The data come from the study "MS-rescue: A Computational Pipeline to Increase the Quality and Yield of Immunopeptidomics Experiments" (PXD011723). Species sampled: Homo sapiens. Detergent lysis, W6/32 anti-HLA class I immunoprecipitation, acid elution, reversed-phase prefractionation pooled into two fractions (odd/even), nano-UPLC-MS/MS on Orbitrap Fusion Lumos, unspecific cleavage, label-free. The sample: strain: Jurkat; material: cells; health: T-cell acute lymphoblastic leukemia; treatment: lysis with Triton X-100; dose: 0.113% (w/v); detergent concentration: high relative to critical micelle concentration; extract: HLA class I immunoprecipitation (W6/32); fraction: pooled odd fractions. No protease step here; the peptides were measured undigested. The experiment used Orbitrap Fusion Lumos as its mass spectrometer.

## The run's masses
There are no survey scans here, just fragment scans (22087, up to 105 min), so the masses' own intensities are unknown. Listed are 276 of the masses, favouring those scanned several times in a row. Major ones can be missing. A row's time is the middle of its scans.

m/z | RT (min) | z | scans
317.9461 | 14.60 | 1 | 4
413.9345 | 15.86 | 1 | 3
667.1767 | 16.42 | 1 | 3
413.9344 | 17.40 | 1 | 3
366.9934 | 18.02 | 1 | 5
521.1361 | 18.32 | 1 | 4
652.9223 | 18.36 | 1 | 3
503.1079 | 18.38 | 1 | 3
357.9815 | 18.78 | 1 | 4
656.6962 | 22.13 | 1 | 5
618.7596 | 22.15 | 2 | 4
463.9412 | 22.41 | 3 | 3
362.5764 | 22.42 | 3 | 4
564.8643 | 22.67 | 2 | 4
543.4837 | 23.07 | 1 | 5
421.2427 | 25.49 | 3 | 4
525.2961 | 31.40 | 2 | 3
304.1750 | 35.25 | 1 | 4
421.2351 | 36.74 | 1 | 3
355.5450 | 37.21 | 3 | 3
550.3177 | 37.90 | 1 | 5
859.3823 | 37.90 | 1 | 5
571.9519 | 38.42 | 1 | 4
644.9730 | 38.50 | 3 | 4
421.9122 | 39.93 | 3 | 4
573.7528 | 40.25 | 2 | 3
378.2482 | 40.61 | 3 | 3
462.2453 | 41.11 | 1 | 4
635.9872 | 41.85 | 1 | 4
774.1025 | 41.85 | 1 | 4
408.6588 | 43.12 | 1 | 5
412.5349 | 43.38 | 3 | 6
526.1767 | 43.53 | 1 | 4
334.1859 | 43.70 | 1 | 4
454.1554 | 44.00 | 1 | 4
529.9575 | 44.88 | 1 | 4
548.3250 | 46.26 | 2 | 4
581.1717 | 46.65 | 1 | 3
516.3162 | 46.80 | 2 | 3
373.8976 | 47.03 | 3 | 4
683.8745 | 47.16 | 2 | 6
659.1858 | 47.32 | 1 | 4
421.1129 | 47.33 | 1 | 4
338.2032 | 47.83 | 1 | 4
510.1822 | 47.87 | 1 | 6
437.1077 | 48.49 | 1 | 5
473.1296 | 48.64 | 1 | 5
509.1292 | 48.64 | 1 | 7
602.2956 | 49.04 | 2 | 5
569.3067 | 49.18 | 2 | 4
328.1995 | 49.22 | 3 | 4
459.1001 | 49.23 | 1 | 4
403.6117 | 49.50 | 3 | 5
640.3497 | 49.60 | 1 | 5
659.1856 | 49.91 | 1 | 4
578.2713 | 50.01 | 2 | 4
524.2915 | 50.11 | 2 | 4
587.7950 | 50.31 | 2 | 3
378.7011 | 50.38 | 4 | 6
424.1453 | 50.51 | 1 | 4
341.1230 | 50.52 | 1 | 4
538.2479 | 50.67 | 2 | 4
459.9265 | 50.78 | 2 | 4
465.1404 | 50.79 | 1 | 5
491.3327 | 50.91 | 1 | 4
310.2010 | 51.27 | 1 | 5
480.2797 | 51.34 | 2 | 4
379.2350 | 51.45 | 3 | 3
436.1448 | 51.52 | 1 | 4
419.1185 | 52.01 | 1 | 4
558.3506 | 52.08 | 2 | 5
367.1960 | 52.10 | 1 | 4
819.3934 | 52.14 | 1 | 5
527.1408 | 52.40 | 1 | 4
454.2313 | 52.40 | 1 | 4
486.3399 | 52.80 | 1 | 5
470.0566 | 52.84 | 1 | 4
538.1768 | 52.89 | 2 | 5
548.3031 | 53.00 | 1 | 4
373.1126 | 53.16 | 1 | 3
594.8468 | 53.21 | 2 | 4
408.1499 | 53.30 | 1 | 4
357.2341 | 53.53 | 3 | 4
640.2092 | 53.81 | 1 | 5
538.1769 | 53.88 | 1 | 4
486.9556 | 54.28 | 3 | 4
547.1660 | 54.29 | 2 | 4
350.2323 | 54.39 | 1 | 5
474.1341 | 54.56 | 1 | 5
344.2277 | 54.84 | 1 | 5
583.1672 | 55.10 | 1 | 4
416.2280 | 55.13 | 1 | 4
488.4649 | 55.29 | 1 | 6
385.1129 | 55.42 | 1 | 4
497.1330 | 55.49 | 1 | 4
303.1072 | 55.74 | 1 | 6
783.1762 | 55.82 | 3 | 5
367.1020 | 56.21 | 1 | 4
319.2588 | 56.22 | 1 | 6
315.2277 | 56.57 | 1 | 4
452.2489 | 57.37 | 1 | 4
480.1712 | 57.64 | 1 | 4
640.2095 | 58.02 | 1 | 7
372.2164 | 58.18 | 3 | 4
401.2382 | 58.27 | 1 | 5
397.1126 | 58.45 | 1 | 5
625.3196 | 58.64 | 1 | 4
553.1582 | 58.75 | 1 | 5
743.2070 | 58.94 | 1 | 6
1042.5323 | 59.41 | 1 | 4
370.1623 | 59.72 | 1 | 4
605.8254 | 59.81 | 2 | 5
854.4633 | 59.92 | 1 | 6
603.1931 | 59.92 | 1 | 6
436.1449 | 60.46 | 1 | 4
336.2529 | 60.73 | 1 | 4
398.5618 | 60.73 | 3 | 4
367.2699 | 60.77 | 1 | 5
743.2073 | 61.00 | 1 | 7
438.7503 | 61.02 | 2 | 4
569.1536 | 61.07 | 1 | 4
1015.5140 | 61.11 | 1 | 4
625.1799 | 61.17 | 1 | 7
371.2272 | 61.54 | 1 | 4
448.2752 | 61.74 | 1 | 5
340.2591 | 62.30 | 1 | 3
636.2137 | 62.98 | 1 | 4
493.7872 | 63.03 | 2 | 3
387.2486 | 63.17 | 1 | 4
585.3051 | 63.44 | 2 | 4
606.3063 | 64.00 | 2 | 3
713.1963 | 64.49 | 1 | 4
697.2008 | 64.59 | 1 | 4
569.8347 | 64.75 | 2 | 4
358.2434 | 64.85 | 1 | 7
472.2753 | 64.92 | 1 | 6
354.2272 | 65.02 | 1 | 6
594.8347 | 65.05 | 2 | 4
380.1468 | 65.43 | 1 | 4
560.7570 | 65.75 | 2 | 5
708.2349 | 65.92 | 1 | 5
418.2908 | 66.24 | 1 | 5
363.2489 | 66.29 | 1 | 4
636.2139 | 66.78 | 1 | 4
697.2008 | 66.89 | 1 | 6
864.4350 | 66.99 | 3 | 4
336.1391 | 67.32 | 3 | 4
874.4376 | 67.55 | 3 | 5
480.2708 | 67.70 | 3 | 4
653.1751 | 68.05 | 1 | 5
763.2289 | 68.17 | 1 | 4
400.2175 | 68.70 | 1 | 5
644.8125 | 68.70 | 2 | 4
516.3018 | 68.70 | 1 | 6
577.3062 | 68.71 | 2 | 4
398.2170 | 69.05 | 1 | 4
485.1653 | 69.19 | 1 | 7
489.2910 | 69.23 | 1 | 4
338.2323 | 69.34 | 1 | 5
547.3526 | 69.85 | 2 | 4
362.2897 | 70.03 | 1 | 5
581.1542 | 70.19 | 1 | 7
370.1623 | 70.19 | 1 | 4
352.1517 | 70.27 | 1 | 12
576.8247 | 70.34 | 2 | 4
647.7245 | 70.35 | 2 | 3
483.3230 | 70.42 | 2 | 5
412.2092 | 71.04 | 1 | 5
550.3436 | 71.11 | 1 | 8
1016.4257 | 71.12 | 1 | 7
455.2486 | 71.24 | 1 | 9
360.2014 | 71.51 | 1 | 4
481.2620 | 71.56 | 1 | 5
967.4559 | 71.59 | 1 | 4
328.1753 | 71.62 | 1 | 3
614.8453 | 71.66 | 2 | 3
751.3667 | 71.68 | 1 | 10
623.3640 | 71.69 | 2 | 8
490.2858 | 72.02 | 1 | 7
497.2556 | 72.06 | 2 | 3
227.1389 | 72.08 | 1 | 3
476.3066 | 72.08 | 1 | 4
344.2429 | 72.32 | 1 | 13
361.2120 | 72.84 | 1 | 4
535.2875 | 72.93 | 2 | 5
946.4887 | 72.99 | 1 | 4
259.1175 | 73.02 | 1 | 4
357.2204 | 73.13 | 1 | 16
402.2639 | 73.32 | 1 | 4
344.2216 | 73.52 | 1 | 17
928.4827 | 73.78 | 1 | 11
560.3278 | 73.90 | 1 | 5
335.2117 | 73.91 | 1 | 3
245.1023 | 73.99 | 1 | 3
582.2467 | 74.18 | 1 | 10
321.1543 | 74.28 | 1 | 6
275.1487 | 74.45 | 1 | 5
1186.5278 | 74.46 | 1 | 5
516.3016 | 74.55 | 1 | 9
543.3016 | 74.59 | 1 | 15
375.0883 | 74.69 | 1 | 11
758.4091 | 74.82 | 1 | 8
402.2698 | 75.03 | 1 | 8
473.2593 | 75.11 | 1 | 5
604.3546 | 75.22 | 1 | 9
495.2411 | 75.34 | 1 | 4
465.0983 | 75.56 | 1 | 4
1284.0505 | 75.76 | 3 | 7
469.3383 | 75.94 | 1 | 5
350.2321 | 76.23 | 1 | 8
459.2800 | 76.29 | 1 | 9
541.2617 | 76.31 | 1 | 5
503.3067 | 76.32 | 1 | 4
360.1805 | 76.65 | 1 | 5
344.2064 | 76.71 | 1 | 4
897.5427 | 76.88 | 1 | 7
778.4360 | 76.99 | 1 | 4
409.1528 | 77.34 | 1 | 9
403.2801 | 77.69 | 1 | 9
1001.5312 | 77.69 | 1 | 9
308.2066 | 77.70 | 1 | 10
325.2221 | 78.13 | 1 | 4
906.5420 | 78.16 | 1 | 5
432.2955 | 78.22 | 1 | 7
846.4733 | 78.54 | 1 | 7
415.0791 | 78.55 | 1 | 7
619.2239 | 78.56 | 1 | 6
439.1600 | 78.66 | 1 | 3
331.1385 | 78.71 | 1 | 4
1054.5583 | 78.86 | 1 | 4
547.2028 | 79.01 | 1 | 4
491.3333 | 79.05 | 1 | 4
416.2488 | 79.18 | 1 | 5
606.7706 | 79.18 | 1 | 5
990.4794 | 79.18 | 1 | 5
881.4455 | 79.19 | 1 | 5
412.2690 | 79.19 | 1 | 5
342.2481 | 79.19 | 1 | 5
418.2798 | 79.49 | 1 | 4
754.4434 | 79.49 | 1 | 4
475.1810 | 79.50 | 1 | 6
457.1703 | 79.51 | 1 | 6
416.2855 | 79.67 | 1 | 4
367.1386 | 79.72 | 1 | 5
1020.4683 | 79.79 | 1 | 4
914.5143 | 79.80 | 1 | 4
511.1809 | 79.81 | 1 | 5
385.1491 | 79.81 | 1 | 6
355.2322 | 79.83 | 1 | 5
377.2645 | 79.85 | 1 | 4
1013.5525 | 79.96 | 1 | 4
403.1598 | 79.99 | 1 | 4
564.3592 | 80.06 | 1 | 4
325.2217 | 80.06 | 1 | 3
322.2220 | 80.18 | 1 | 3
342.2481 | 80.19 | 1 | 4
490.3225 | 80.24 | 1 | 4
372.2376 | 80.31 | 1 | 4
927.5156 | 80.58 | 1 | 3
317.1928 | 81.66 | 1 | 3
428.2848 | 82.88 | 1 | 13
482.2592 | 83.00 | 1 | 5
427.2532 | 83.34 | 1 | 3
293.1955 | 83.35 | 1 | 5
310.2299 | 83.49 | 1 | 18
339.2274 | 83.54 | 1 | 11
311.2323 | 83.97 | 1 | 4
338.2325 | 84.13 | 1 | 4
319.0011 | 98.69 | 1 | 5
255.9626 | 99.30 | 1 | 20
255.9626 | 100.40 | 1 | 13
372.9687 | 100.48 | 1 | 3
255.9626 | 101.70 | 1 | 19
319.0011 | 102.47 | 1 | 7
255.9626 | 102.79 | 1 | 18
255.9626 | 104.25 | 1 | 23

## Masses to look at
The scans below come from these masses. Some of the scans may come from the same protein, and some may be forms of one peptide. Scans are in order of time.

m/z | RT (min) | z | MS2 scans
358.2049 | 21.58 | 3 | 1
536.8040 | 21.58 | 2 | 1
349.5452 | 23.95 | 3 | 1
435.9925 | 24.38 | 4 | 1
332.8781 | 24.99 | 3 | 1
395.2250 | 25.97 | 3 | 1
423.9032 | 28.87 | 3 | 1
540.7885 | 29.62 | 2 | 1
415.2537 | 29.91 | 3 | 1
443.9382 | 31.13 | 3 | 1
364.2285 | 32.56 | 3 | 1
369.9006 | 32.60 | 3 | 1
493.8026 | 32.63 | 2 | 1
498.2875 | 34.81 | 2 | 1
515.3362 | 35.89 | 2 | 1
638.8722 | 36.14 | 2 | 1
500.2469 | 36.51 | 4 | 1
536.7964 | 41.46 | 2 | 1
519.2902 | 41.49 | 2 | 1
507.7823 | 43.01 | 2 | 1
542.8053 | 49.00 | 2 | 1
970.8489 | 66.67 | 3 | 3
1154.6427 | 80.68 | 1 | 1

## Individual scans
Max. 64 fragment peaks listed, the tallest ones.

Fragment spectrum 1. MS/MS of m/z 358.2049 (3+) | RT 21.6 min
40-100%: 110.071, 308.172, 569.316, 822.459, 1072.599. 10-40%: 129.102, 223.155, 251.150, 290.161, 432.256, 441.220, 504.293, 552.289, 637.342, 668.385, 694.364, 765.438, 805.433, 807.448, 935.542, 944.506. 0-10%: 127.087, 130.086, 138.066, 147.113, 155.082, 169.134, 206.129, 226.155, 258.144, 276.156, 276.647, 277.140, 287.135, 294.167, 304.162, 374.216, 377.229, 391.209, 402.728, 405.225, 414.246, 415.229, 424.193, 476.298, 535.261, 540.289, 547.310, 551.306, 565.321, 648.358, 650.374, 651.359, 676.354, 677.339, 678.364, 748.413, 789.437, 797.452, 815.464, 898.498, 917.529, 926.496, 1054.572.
Top hit: HLGPVHREK (confidence 99%)
Peak annotations: 569.32 (y4) | 110.07 (Imm-H) | 822.46 (y7) | 308.17 (b3) | 1072.60 (precursor) | 765.44 (y6) | 223.16 (a2) | 668.39 (y5) | 251.15 (b2) | 432.26 (y3) | 935.54 (y8) | 290.16 (b3-H2O) | 552.29 (y4-NH3) | 504.29 (b5) | 805.43 (y7-NH3) | 129.10 (y1-H2O) | 155.08 (int. GP) | 476.30 (a5) | 551.31 (y4-H2O) | 415.23 (y3-NH3) | 127.09 (int. GP-CO) | 294.17 (int. HR) | 651.36 (y5-NH3) | 748.41 (y6-NH3) | 797.45 (b7) | 402.73 (y7-H2O^2) | 276.16 (y2) | 405.23 (b4) | 276.65 (y4-NH3^2) | 130.09 (y1-NH3) | 377.23 (a4) | 926.50 (b8) | 147.11 (y1) | 898.50 (a8) | 258.14 (y2-H2O) | 917.53 (y8-H2O) | 374.22 (y6-H2O^2) | 391.21 (int. GPVH) | 414.25 (y3-H2O) | 650.37 (y5-H2O)

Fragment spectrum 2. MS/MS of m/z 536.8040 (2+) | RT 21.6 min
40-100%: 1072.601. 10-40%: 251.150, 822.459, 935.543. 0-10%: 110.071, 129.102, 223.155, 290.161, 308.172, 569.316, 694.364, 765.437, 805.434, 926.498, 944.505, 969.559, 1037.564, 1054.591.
The same neutral mass as scan 1, at another charge and at about the same time. Recurring here: that scan's b2, b3, b8, y4, y6, y7 and y8.
Top hit: HLGPVHREK (confidence 99%)
Peak annotations: 1072.60 (precursor) | 822.46 (y7) | 935.54 (y8) | 251.15 (b2) | 223.16 (a2) | 765.44 (y6) | 110.07 (Imm-H) | 129.10 (y1-H2O) | 926.50 (b8) | 805.43 (y7-NH3) | 308.17 (b3) | 290.16 (b3-H2O) | 569.32 (y4)

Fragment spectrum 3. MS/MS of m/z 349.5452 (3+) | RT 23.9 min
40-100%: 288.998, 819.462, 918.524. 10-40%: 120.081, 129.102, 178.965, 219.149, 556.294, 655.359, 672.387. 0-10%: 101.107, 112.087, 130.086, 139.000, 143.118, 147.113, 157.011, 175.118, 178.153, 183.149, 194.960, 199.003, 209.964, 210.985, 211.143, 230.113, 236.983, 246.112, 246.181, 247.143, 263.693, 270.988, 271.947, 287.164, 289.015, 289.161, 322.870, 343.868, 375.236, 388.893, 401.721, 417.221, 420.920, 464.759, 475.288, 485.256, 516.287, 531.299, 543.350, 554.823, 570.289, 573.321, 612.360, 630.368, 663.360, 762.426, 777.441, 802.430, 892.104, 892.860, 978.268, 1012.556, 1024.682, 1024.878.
Top hit: KVFVAGRNR (confidence 99%)
Peak annotations: 918.52 (y8) | 819.46 (y7) | 556.29 (y5-NH3) | 672.39 (y6) | 219.15 (int. VF-CO) | 120.08 (Imm-F) | 655.36 (y6-NH3) | 247.14 (int. VF) | 573.32 (y5) | 485.26 (y4-NH3) | 802.43 (y7-NH3) | 287.16 (y5^2) | 175.12 (y1) | 401.72 (y7-NH3^2) | 343.87 (precursor-NH3^3) | 289.16 (y2) | 375.24 (b3) | 112.09 (Imm-R-NH3) | 101.11 (a1) | 211.14 (b2-NH3)

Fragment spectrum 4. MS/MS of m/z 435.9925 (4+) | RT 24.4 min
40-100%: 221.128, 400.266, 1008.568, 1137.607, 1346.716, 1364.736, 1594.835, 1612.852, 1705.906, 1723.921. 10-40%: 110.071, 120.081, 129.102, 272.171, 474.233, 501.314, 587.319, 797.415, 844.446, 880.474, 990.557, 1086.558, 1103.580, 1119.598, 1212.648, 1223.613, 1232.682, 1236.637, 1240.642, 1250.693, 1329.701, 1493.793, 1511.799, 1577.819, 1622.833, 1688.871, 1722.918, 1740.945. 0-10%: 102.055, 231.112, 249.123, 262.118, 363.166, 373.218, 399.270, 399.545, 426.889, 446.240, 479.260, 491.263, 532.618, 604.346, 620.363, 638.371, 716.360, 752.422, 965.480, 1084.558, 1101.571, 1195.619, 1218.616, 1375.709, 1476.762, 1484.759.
Top hit: KTFNLEKQNHTPRK (confidence 99%)
Peak annotations: 1364.74 (y11) | 400.27 (y3) | 1137.61 (y9) | 1008.57 (y8) | 1612.85 (y13) | 1594.84 (b13) | 221.13 (int. TF-CO) | 1346.72 (y11-H2O) | 1119.60 (y9-H2O) | 129.10 (y1-H2O) | 1250.69 (y10) | 501.31 (y4) | 474.23 (b4-NH3) | 880.47 (y7) | 1511.80 (y12) | 1577.82 (b13-NH3) | 1740.95 (precursor) | 990.56 (y8-H2O) | 1223.61 (b10-NH3) | 1493.79 (y12-H2O) | 1240.64 (b10) | 1212.65 (a10) | 1232.68 (y10-H2O) | 110.07 (Imm-H) | 120.08 (Imm-F) | 1086.56 (b9-NH3) | 1103.58 (b9) | 587.32 (b5-NH3) | 249.12 (int. TF) | 752.42 (y6) | 620.36 (y5-H2O) | 638.37 (y5) | 604.35 (b5) | 102.06 (Imm-E) | 491.26 (b4) | 363.17 (int. TFN) | 231.11 (int. TF-H2O) | 262.12 (int. FN) | 716.36 (b6-NH3)

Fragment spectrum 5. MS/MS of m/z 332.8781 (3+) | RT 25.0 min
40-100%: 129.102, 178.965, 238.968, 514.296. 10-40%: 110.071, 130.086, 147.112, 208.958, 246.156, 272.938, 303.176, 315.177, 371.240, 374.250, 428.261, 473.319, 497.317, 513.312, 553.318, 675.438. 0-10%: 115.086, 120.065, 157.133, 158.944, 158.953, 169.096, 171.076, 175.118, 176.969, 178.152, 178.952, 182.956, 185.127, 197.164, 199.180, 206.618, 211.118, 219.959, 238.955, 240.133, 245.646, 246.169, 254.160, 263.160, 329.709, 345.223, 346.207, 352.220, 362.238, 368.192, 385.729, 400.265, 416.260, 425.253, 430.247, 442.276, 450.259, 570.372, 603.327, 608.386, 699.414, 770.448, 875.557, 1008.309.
Top hit: ILAGKPAAQK (confidence 90%)
Peak annotations: 129.10 (y1-H2O) | 514.30 (y5) | 130.09 (y1-NH3) | 147.11 (y1) | 199.18 (a2) | 442.28 (y9^2) | 385.73 (y8^2) | 699.41 (y7) | 770.45 (y8) | 346.21 (y3)

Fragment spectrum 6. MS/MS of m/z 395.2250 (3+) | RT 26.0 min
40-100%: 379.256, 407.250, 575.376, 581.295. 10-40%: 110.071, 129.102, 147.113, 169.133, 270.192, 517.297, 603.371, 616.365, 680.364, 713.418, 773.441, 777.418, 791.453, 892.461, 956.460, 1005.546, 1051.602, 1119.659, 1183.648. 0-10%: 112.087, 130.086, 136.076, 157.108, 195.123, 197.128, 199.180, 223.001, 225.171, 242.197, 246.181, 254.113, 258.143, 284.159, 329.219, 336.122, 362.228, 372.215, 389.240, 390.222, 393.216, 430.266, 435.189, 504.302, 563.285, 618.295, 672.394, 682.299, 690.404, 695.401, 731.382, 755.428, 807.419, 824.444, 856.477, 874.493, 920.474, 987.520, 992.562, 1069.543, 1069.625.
Top hit: RIHPVSTM[+15.9949]VK (confidence 99%)
Peak annotations: 407.25 (b3) | 575.38 (a5) | 581.30 (y5) | 379.26 (a3) | 517.30 (y5-CH4SO) | 713.42 (y7-CH4SO) | 777.42 (y7) | 169.13 (int. PV-CO) | 773.44 (b7-H2O) | 680.36 (y6) | 129.10 (y1-H2O) | 616.37 (y6-CH4SO) | 603.37 (b5) | 110.07 (Imm-H) | 270.19 (b2) | 791.45 (b7) | 147.11 (y1) | 504.30 (b4) | 130.09 (y1-NH3) | 389.24 (b3-H2O) | 197.13 (int. PV) | 690.40 (b6) | 242.20 (a2) | 672.39 (b6-H2O) | 112.09 (Imm-R-NH3) | 336.12 (int. STM[+15.9949]) | 246.18 (y2) | 920.47 (b8-H2O) | 874.49 (b8-CH4SO) | 430.27 (y4-CH4SO) | 390.22 (b3-NH3) | 393.22 (y3) | 329.22 (y3-CH4SO) | 435.19 (int. VSTM[+15.9949]) | 284.16 (int. PVS) | 563.29 (y5-H2O) | 195.12 (b3-H2O^2)

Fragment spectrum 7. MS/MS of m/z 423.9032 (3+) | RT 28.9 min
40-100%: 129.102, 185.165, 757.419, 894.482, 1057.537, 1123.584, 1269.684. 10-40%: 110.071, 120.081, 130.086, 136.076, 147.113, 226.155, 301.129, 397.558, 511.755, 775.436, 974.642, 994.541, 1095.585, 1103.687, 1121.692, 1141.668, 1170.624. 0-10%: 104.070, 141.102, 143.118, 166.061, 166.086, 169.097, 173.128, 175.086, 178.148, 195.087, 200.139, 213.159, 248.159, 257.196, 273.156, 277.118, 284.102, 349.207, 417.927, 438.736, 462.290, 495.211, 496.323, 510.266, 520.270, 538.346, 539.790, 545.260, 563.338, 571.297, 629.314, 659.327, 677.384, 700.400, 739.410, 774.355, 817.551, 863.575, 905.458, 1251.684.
Top hit: VIYHGHTLTTK (confidence 99%)
Peak annotations: 129.10 (y1-H2O) | 1269.68 (precursor) | 894.48 (y8) | 1057.54 (y9) | 757.42 (y7) | 1123.58 (b10) | 185.17 (a2) | 1095.59 (a10) | 301.13 (int. YH) | 1170.62 (y10) | 147.11 (y1) | 130.09 (y1-NH3) | 110.07 (Imm-H) | 136.08 (Imm-Y) | 248.16 (y2) | 349.21 (y3) | 739.41 (y7-H2O) | 700.40 (y6) | 213.16 (b2) | 438.74 (y8-H2O^2) | 195.09 (int. HG) | 563.34 (y5) | 495.21 (int. YHGH) | 462.29 (y4) | 520.27 (y9-H2O^2)

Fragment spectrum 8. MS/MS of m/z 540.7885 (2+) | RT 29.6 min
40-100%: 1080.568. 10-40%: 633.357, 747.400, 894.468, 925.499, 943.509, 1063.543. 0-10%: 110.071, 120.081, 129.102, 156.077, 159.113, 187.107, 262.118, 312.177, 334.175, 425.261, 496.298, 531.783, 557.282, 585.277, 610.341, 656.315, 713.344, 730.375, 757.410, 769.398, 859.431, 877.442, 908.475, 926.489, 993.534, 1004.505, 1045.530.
Top hit: SVFNHAIRH (confidence 99%)
Peak annotations: 1080.57 (precursor) | 894.47 (y7) | 747.40 (y6) | 633.36 (y5) | 925.50 (b8) | 496.30 (y4) | 159.11 (a2) | 877.44 (y7-NH3) | 187.11 (b2) | 156.08 (y1) | 312.18 (y2) | 425.26 (y3) | 120.08 (Imm-F) | 557.28 (a5) | 656.32 (b6) | 993.53 (y8) | 769.40 (b7) | 110.07 (Imm-H) | 585.28 (b5) | 531.78 (precursor-H2O^2) | 730.38 (y6-NH3) | 334.18 (b3) | 262.12 (int. FN) | 908.48 (b8-NH3)

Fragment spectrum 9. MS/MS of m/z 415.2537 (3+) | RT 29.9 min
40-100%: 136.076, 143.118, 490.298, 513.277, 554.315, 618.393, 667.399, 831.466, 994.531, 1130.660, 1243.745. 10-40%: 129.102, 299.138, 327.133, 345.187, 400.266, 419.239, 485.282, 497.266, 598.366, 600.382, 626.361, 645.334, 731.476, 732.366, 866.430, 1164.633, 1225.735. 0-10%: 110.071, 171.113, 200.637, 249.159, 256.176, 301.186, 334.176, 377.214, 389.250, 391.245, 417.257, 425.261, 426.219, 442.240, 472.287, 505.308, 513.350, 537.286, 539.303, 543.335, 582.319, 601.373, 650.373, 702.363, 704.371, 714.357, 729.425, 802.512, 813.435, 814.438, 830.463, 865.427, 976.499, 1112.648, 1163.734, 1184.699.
Top hit: RTSPALKTTRL (confidence 99%)
Peak annotations: 1243.75 (precursor) | 490.30 (y4) | 513.28 (b5) | 618.39 (y5) | 598.37 (a6) | 626.36 (b6) | 600.38 (y5-H2O) | 485.28 (a5) | 345.19 (b3) | 731.48 (y6) | 389.25 (y3) | 1112.65 (b10) | 472.29 (y4-H2O) | 442.24 (b4) | 301.19 (y5-NH3^2) | 802.51 (y7)

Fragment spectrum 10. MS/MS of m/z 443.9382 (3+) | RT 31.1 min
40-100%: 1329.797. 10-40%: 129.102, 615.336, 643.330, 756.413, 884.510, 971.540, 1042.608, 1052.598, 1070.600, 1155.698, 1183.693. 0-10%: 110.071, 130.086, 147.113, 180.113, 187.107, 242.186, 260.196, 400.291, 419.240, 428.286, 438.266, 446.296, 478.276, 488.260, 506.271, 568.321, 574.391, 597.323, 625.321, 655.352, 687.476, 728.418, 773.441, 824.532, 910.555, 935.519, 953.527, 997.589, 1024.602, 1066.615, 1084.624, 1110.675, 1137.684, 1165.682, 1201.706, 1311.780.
Top hit: RVYSHLKSVLK (confidence 99%)
Peak annotations: 1329.80 (precursor) | 643.33 (b5) | 1155.70 (a10) | 1183.69 (b10) | 971.54 (b8) | 1042.61 (a9) | 1070.60 (b9) | 756.41 (b6) | 615.34 (a5) | 129.10 (y1-H2O) | 884.51 (b7) | 1052.60 (b9-H2O) | 953.53 (b8-H2O) | 147.11 (y1) | 506.27 (b4) | 574.39 (y5) | 687.48 (y6) | 130.09 (y1-NH3) | 728.42 (a6) | 446.30 (y4) | 110.07 (Imm-H) | 428.29 (y4-H2O) | 260.20 (y2) | 1165.68 (b10-H2O) | 625.32 (b5-H2O) | 824.53 (y7) | 488.26 (b4-H2O) | 419.24 (b3) | 242.19 (y2-H2O) | 438.27 (precursor-NH3^3) | 187.11 (int. SV) | 478.28 (a4)

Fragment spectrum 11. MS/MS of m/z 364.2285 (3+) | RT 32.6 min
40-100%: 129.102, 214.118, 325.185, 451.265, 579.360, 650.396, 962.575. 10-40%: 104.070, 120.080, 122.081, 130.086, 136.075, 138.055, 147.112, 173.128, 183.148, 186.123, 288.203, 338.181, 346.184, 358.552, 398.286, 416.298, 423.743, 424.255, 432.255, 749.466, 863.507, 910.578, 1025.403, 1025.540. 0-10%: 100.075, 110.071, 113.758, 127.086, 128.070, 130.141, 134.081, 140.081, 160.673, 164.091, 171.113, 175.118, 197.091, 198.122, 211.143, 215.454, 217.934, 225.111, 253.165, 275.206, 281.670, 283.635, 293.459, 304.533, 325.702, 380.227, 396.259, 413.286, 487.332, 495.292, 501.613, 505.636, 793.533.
Top hit: KVNVAKLRY (confidence 99%)
Peak annotations: 650.40 (y5) | 579.36 (y4) | 451.27 (y3) | 214.12 (int. VN) | 962.58 (y8) | 325.19 (b3-NH3) | 749.47 (y6) | 424.26 (b4-NH3) | 358.55 (precursor-NH3^3) | 186.12 (int. VN-CO) | 863.51 (y7) | 136.08 (Imm-Y) | 338.18 (y2) | 432.26 (y7^2) | 423.74 (y7-NH3^2) | 398.29 (int. KLR) | 211.14 (b2-NH3) | 495.29 (b5-NH3) | 325.70 (y5^2) | 281.67 (y4-NH3^2) | 171.11 (int. VA)

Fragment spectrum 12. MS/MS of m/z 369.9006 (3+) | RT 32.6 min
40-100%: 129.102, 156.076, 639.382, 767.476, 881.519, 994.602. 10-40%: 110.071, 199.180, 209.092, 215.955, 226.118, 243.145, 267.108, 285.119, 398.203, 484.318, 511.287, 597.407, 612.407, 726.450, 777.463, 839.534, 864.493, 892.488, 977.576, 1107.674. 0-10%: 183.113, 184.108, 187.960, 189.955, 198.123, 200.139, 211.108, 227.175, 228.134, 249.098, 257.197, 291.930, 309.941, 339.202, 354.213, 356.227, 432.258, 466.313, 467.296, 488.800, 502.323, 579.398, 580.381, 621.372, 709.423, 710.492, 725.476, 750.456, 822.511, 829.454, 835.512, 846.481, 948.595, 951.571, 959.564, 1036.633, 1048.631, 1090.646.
Top hit: ILNKKLLEH (confidence 99%)
Peak annotations: 994.60 (y8) | 156.08 (y1) | 881.52 (y7) | 639.38 (y5) | 767.48 (y6) | 511.29 (y4) | 864.49 (y7-NH3) | 110.07 (Imm-H) | 199.18 (a2) | 398.20 (y3) | 285.12 (y2) | 267.11 (y2-H2O) | 977.58 (y8-NH3) | 597.41 (b5) | 243.15 (int. NK) | 750.46 (y6-NH3) | 228.13 (int. LN) | 257.20 (int. KK) | 710.49 (b6) | 227.18 (b2) | 621.37 (y5-H2O) | 488.80 (y8-H2O^2) | 580.38 (b5-NH3) | 432.26 (y7-H2O^2) | 579.40 (b5-H2O) | 356.23 (int. LNK) | 200.14 (int. LN-CO)

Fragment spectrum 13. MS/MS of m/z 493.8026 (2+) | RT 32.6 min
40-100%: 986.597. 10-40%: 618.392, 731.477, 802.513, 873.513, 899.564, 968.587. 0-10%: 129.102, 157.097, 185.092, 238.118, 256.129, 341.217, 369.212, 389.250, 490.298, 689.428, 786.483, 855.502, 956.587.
Against scan 9, the neutral mass is about 257.15 Da lighter. Shared peaks include scan 9's y3, y4, y5, y6 and y7. Moved by the same mass: scan 9's b4 to 185.09 (b2 here), b5 to 256.13 (b3 here), b6 to 369.21 (b4 here), b10 to 855.50 (b8 here).
Top hit: SPALKTTRL (confidence 99%)
Peak annotations: 986.60 (precursor) | 899.56 (y8) | 802.51 (y7) | 618.39 (y5) | 731.48 (y6) | 490.30 (y4) | 256.13 (b3) | 185.09 (b2) | 855.50 (b8) | 157.10 (a2) | 369.21 (b4) | 238.12 (b3-H2O) | 341.22 (a4) | 389.25 (y3)

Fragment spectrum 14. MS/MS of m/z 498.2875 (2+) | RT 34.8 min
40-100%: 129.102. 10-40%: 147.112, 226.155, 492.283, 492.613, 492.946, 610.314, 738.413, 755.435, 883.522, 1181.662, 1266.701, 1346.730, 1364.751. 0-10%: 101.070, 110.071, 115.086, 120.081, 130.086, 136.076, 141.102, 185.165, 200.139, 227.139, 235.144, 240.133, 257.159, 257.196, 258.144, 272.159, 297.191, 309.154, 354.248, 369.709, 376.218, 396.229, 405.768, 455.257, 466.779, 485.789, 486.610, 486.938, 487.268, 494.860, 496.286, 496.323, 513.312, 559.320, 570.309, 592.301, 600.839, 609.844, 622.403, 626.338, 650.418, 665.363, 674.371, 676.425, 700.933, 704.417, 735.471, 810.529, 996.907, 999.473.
Top hit: no peptide assigned

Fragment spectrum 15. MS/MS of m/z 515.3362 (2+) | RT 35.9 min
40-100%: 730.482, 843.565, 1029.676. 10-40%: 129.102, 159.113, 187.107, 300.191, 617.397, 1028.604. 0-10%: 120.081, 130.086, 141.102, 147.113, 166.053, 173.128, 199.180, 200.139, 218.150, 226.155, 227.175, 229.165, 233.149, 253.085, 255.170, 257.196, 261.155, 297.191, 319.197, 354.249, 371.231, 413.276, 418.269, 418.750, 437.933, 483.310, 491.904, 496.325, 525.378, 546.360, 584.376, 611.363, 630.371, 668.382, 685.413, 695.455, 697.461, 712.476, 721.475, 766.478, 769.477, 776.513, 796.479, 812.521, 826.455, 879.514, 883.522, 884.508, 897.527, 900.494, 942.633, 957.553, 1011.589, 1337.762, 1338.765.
Top hit: SVIIAKVTAK (confidence 99%)
Peak annotations: 843.57 (y8) | 730.48 (y7) | 129.10 (y1-H2O) | 617.40 (y6) | 159.11 (a2) | 187.11 (b2) | 300.19 (b3) | 546.36 (y5) | 147.11 (y1) | 942.63 (y9) | 200.14 (y2-H2O) | 199.18 (int. II-CO) | 413.28 (b4) | 319.20 (y3) | 227.18 (int. II) | 418.27 (y4) | 130.09 (y1-NH3) | 712.48 (y7-H2O) | 218.15 (y2) | 812.52 (b8)

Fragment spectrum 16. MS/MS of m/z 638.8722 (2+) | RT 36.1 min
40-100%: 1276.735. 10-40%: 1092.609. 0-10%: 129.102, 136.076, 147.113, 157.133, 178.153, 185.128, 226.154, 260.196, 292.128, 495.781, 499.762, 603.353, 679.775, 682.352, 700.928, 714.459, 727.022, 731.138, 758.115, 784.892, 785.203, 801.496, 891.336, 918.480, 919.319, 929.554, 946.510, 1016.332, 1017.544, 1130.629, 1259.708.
Top hit: ALYQSQRAVLK (confidence 99%)
Peak annotations: 1276.74 (precursor) | 1092.61 (y9) | 1017.54 (b9) | 1130.63 (b10) | 929.55 (y8) | 129.10 (y1-H2O) | 801.50 (y7) | 918.48 (b8) | 147.11 (y1) | 260.20 (y2) | 157.13 (a2) | 136.08 (Imm-Y) | 603.35 (y10^2) | 185.13 (b2) | 714.46 (y6)

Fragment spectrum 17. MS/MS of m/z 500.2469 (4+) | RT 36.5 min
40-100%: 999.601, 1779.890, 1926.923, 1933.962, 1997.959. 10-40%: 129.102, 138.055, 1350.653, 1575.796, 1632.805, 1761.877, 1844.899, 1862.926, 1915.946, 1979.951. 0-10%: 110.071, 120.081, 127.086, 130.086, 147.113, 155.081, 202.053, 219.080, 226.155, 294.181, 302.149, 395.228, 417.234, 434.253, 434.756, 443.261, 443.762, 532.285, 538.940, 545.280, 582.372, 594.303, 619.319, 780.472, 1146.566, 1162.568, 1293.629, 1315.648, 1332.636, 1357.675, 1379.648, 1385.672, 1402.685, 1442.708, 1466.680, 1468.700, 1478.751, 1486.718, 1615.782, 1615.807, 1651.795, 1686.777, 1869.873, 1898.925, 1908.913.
Top hit: AM[+15.9949]FGPKGFGRGGAESHTFK (confidence 99%)
Peak annotations: 1779.89 (y17) | 1997.96 (precursor) | 1926.92 (y18) | 1350.65 (y13) | 1575.80 (y15) | 1761.88 (y17-H2O) | 1862.93 (y18-CH4SO) | 129.10 (y1-H2O) | 1908.91 (y18-H2O) | 1379.65 (b14) | 619.32 (y5) | 1478.75 (y14) | 1315.65 (b14-CH4SO) | 1402.69 (b15-CH4SO) | 219.08 (b2) | 1466.68 (b15) | 1686.78 (b17-H2O) | 155.08 (b2-CH4SO) | 395.23 (y3) | 1615.81 (y16-NH3) | 294.18 (y2) | 1332.64 (y13-H2O) | 1293.63 (y12) | 147.11 (y1) | 120.08 (Imm-F) | 1146.57 (y11) | 226.16 (int. PK) | 110.07 (Imm-H) | 545.28 (y10^2) | 532.29 (y4) | 130.09 (y1-NH3) | 302.15 (b3-CH4SO)

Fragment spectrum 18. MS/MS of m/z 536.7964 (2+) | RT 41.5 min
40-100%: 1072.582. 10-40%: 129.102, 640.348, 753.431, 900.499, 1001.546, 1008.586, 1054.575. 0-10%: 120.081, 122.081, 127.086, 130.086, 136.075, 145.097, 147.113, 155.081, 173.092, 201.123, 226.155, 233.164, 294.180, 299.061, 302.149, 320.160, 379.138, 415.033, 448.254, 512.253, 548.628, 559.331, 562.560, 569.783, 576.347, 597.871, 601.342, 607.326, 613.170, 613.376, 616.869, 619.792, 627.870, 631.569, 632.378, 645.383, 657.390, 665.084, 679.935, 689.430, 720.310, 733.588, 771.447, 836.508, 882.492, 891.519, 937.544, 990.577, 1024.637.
Top hit: ATFIKAM[+15.9949]FK (confidence 99%)
Peak annotations: 1072.58 (precursor) | 900.50 (y7) | 129.10 (y1-H2O) | 1001.55 (y8) | 753.43 (y6) | 640.35 (y5) | 302.15 (b3-H2O) | 512.25 (y4) | 120.08 (Imm-F) | 937.54 (y8-CH4SO) | 689.43 (y6-CH4SO) | 173.09 (b2) | 576.35 (y5-CH4SO) | 320.16 (b3) | 145.10 (a2) | 147.11 (y1) | 448.25 (y4-CH4SO) | 130.09 (y1-NH3) | 632.38 (b6) | 294.18 (y2) | 155.08 (b2-H2O)

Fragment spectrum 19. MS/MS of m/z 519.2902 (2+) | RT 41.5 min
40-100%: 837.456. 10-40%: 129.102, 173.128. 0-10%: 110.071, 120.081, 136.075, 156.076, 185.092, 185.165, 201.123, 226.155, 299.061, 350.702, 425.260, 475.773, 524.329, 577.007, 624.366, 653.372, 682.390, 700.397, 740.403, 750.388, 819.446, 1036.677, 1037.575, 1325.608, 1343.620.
Top hit: SLPSEVLRH (confidence 99%)
Peak annotations: 837.46 (y7) | 173.13 (a2) | 740.40 (y6) | 1037.58 (precursor) | 653.37 (y5) | 201.12 (b2) | 819.45 (y7-H2O) | 682.39 (int. PSEVLR) | 524.33 (y4) | 156.08 (y1) | 425.26 (y3) | 185.09 (int. PS) | 475.77 (y8^2) | 110.07 (Imm-H)

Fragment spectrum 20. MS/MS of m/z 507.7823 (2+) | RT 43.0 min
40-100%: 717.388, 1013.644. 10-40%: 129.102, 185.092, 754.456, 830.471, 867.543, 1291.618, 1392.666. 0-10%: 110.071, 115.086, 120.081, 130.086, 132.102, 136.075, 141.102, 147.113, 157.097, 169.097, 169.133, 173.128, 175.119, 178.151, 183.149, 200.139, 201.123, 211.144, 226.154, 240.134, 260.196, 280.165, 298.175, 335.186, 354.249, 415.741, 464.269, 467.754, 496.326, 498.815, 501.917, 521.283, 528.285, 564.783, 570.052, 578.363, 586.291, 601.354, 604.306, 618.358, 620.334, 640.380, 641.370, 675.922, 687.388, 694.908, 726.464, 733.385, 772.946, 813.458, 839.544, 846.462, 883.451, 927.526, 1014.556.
Top hit: SPLPSRTGSL (confidence 95%)
Peak annotations: 717.39 (y7) | 185.09 (b2) | 830.47 (y8) | 1014.56 (precursor) | 298.18 (b3) | 157.10 (a2) | 620.33 (y6) | 415.74 (y8^2) | 464.27 (y9^2) | 201.12 (y2-H2O) | 132.10 (y1) | 927.53 (y9) | 586.29 (int. PSRTGS) | 280.17 (b3-H2O)

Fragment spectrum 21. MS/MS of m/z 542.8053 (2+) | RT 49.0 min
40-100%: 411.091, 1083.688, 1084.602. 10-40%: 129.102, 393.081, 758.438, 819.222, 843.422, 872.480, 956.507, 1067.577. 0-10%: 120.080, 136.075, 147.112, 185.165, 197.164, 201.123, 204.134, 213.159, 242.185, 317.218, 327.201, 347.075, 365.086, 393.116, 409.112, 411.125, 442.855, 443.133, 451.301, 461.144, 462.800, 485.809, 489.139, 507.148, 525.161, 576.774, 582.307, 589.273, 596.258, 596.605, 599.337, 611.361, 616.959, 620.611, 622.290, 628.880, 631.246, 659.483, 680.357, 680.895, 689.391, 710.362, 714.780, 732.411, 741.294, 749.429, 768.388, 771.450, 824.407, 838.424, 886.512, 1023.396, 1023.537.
Top hit: KLYSEFLGK (confidence 90%)
Peak annotations: 1084.60 (precursor) | 843.42 (y7) | 129.10 (y1-H2O) | 956.51 (y8) | 680.36 (y6) | 204.13 (y2) | 242.19 (b2) | 147.11 (y1) | 317.22 (y3) | 768.39 (b6) | 136.08 (Imm-Y) | 120.08 (Imm-F)

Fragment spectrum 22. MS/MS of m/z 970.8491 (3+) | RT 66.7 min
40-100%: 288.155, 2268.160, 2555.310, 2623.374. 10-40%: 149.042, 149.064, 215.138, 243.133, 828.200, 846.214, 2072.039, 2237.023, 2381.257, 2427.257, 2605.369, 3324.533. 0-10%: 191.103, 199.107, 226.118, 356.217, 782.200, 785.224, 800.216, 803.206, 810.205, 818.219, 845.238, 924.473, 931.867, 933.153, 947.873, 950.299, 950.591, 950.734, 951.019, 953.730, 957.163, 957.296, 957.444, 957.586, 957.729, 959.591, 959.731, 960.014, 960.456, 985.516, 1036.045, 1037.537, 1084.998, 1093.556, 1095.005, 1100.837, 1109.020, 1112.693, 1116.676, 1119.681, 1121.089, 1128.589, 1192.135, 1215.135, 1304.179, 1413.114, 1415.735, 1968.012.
Top hit: no peptide assigned

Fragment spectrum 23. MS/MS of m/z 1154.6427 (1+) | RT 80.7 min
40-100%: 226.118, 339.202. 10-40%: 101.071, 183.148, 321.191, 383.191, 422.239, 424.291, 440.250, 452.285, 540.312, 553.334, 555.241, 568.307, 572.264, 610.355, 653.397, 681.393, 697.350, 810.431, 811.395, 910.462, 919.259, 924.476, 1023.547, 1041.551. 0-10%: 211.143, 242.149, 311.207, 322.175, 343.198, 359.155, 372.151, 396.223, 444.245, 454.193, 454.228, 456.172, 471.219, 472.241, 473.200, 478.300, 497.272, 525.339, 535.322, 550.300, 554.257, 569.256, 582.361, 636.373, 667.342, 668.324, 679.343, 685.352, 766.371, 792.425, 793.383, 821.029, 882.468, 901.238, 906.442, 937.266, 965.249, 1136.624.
Top hit: LPQLTGAENVL (confidence 99%)
Peak annotations: 339.20 (b3) | 924.48 (b9) | 568.31 (int. PQLTGA) | 452.29 (b4) | 440.25 (int. PQLT) | 681.39 (b7) | 1023.55 (b10) | 810.43 (b8) | 553.33 (b5) | 101.07 (Imm-Q) | 653.40 (a7) | 424.29 (a4) | 1041.55 (y10) | 610.36 (b6) | 183.15 (a2) | 211.14 (b2) | 497.27 (int. PQLTG) | 535.32 (b5-H2O) | 359.16 (int. TGAE) | 1136.62 (precursor-H2O) | 582.36 (a6) | 792.43 (b8-H2O) | 685.35 (y7-H2O) | 525.34 (a5) | 343.20 (int. QLT) | 372.15 (int. GAEN) | 311.21 (a3)

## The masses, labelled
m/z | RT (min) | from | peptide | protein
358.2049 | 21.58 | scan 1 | HLGPVHREK | NCKAP1L
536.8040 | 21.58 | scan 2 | HLGPVHREK | NCKAP1L
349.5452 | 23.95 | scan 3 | KVFVAGRNR | RANGAP1
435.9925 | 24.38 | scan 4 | KTFNLEKQNHTPRK | NONO
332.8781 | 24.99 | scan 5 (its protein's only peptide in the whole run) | ILAGKPAAQK | STX10 (rests on one peptide)
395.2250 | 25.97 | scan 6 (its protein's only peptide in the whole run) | RIHPVSTM[+15.9949]VK | LDHB (rests on one peptide)
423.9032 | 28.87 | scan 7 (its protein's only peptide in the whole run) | VIYHGHTLTTK | PLCG1 (rests on one peptide)
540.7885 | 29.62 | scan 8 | SVFNHAIRH | CYFIP1
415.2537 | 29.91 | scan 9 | RTSPALKTTRL | CEP170
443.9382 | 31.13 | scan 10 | RVYSHLKSVLK | INTS11
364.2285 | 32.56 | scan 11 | KVNVAKLRY | RIOK2
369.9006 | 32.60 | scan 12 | ILNKKLLEH | MTCL1
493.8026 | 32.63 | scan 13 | SPALKTTRL | CEP170
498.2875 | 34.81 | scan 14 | unknown | -
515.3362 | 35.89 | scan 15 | SVIIAKVTAK | APOOL
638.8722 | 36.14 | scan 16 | ALYQSQRAVLK | GOLGA2
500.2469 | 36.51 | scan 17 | AM[+15.9949]FGPKGFGRGGAESHTFK | CRIP1
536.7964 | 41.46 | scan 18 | ATFIKAM[+15.9949]FK | ASPM
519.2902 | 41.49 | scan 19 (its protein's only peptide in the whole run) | SLPSEVLRH | FBH1 (rests on one peptide)
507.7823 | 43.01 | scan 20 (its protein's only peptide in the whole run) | SPLPSRTGSL | CDAN1 (rests on one peptide)
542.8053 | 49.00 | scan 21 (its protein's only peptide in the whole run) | KLYSEFLGK | GSTM5 (or a close relative) (rests on one peptide)
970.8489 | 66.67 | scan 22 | unknown | -
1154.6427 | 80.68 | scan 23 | LPQLTGAENVL | NCKAP1L

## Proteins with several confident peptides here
- Scans 1, 2 and 23: 2 peptides of Nck-associated protein 1-like (NCKAP1L, P55160). These scans cover residues 73-81 and 895-905 of its 1127 residues.
- Scans 9 and 13: 2 peptides of Centrosomal protein of 170 kDa (CEP170, Q5SW79). These scans cover residues 1258-1268 of its 1584 residues.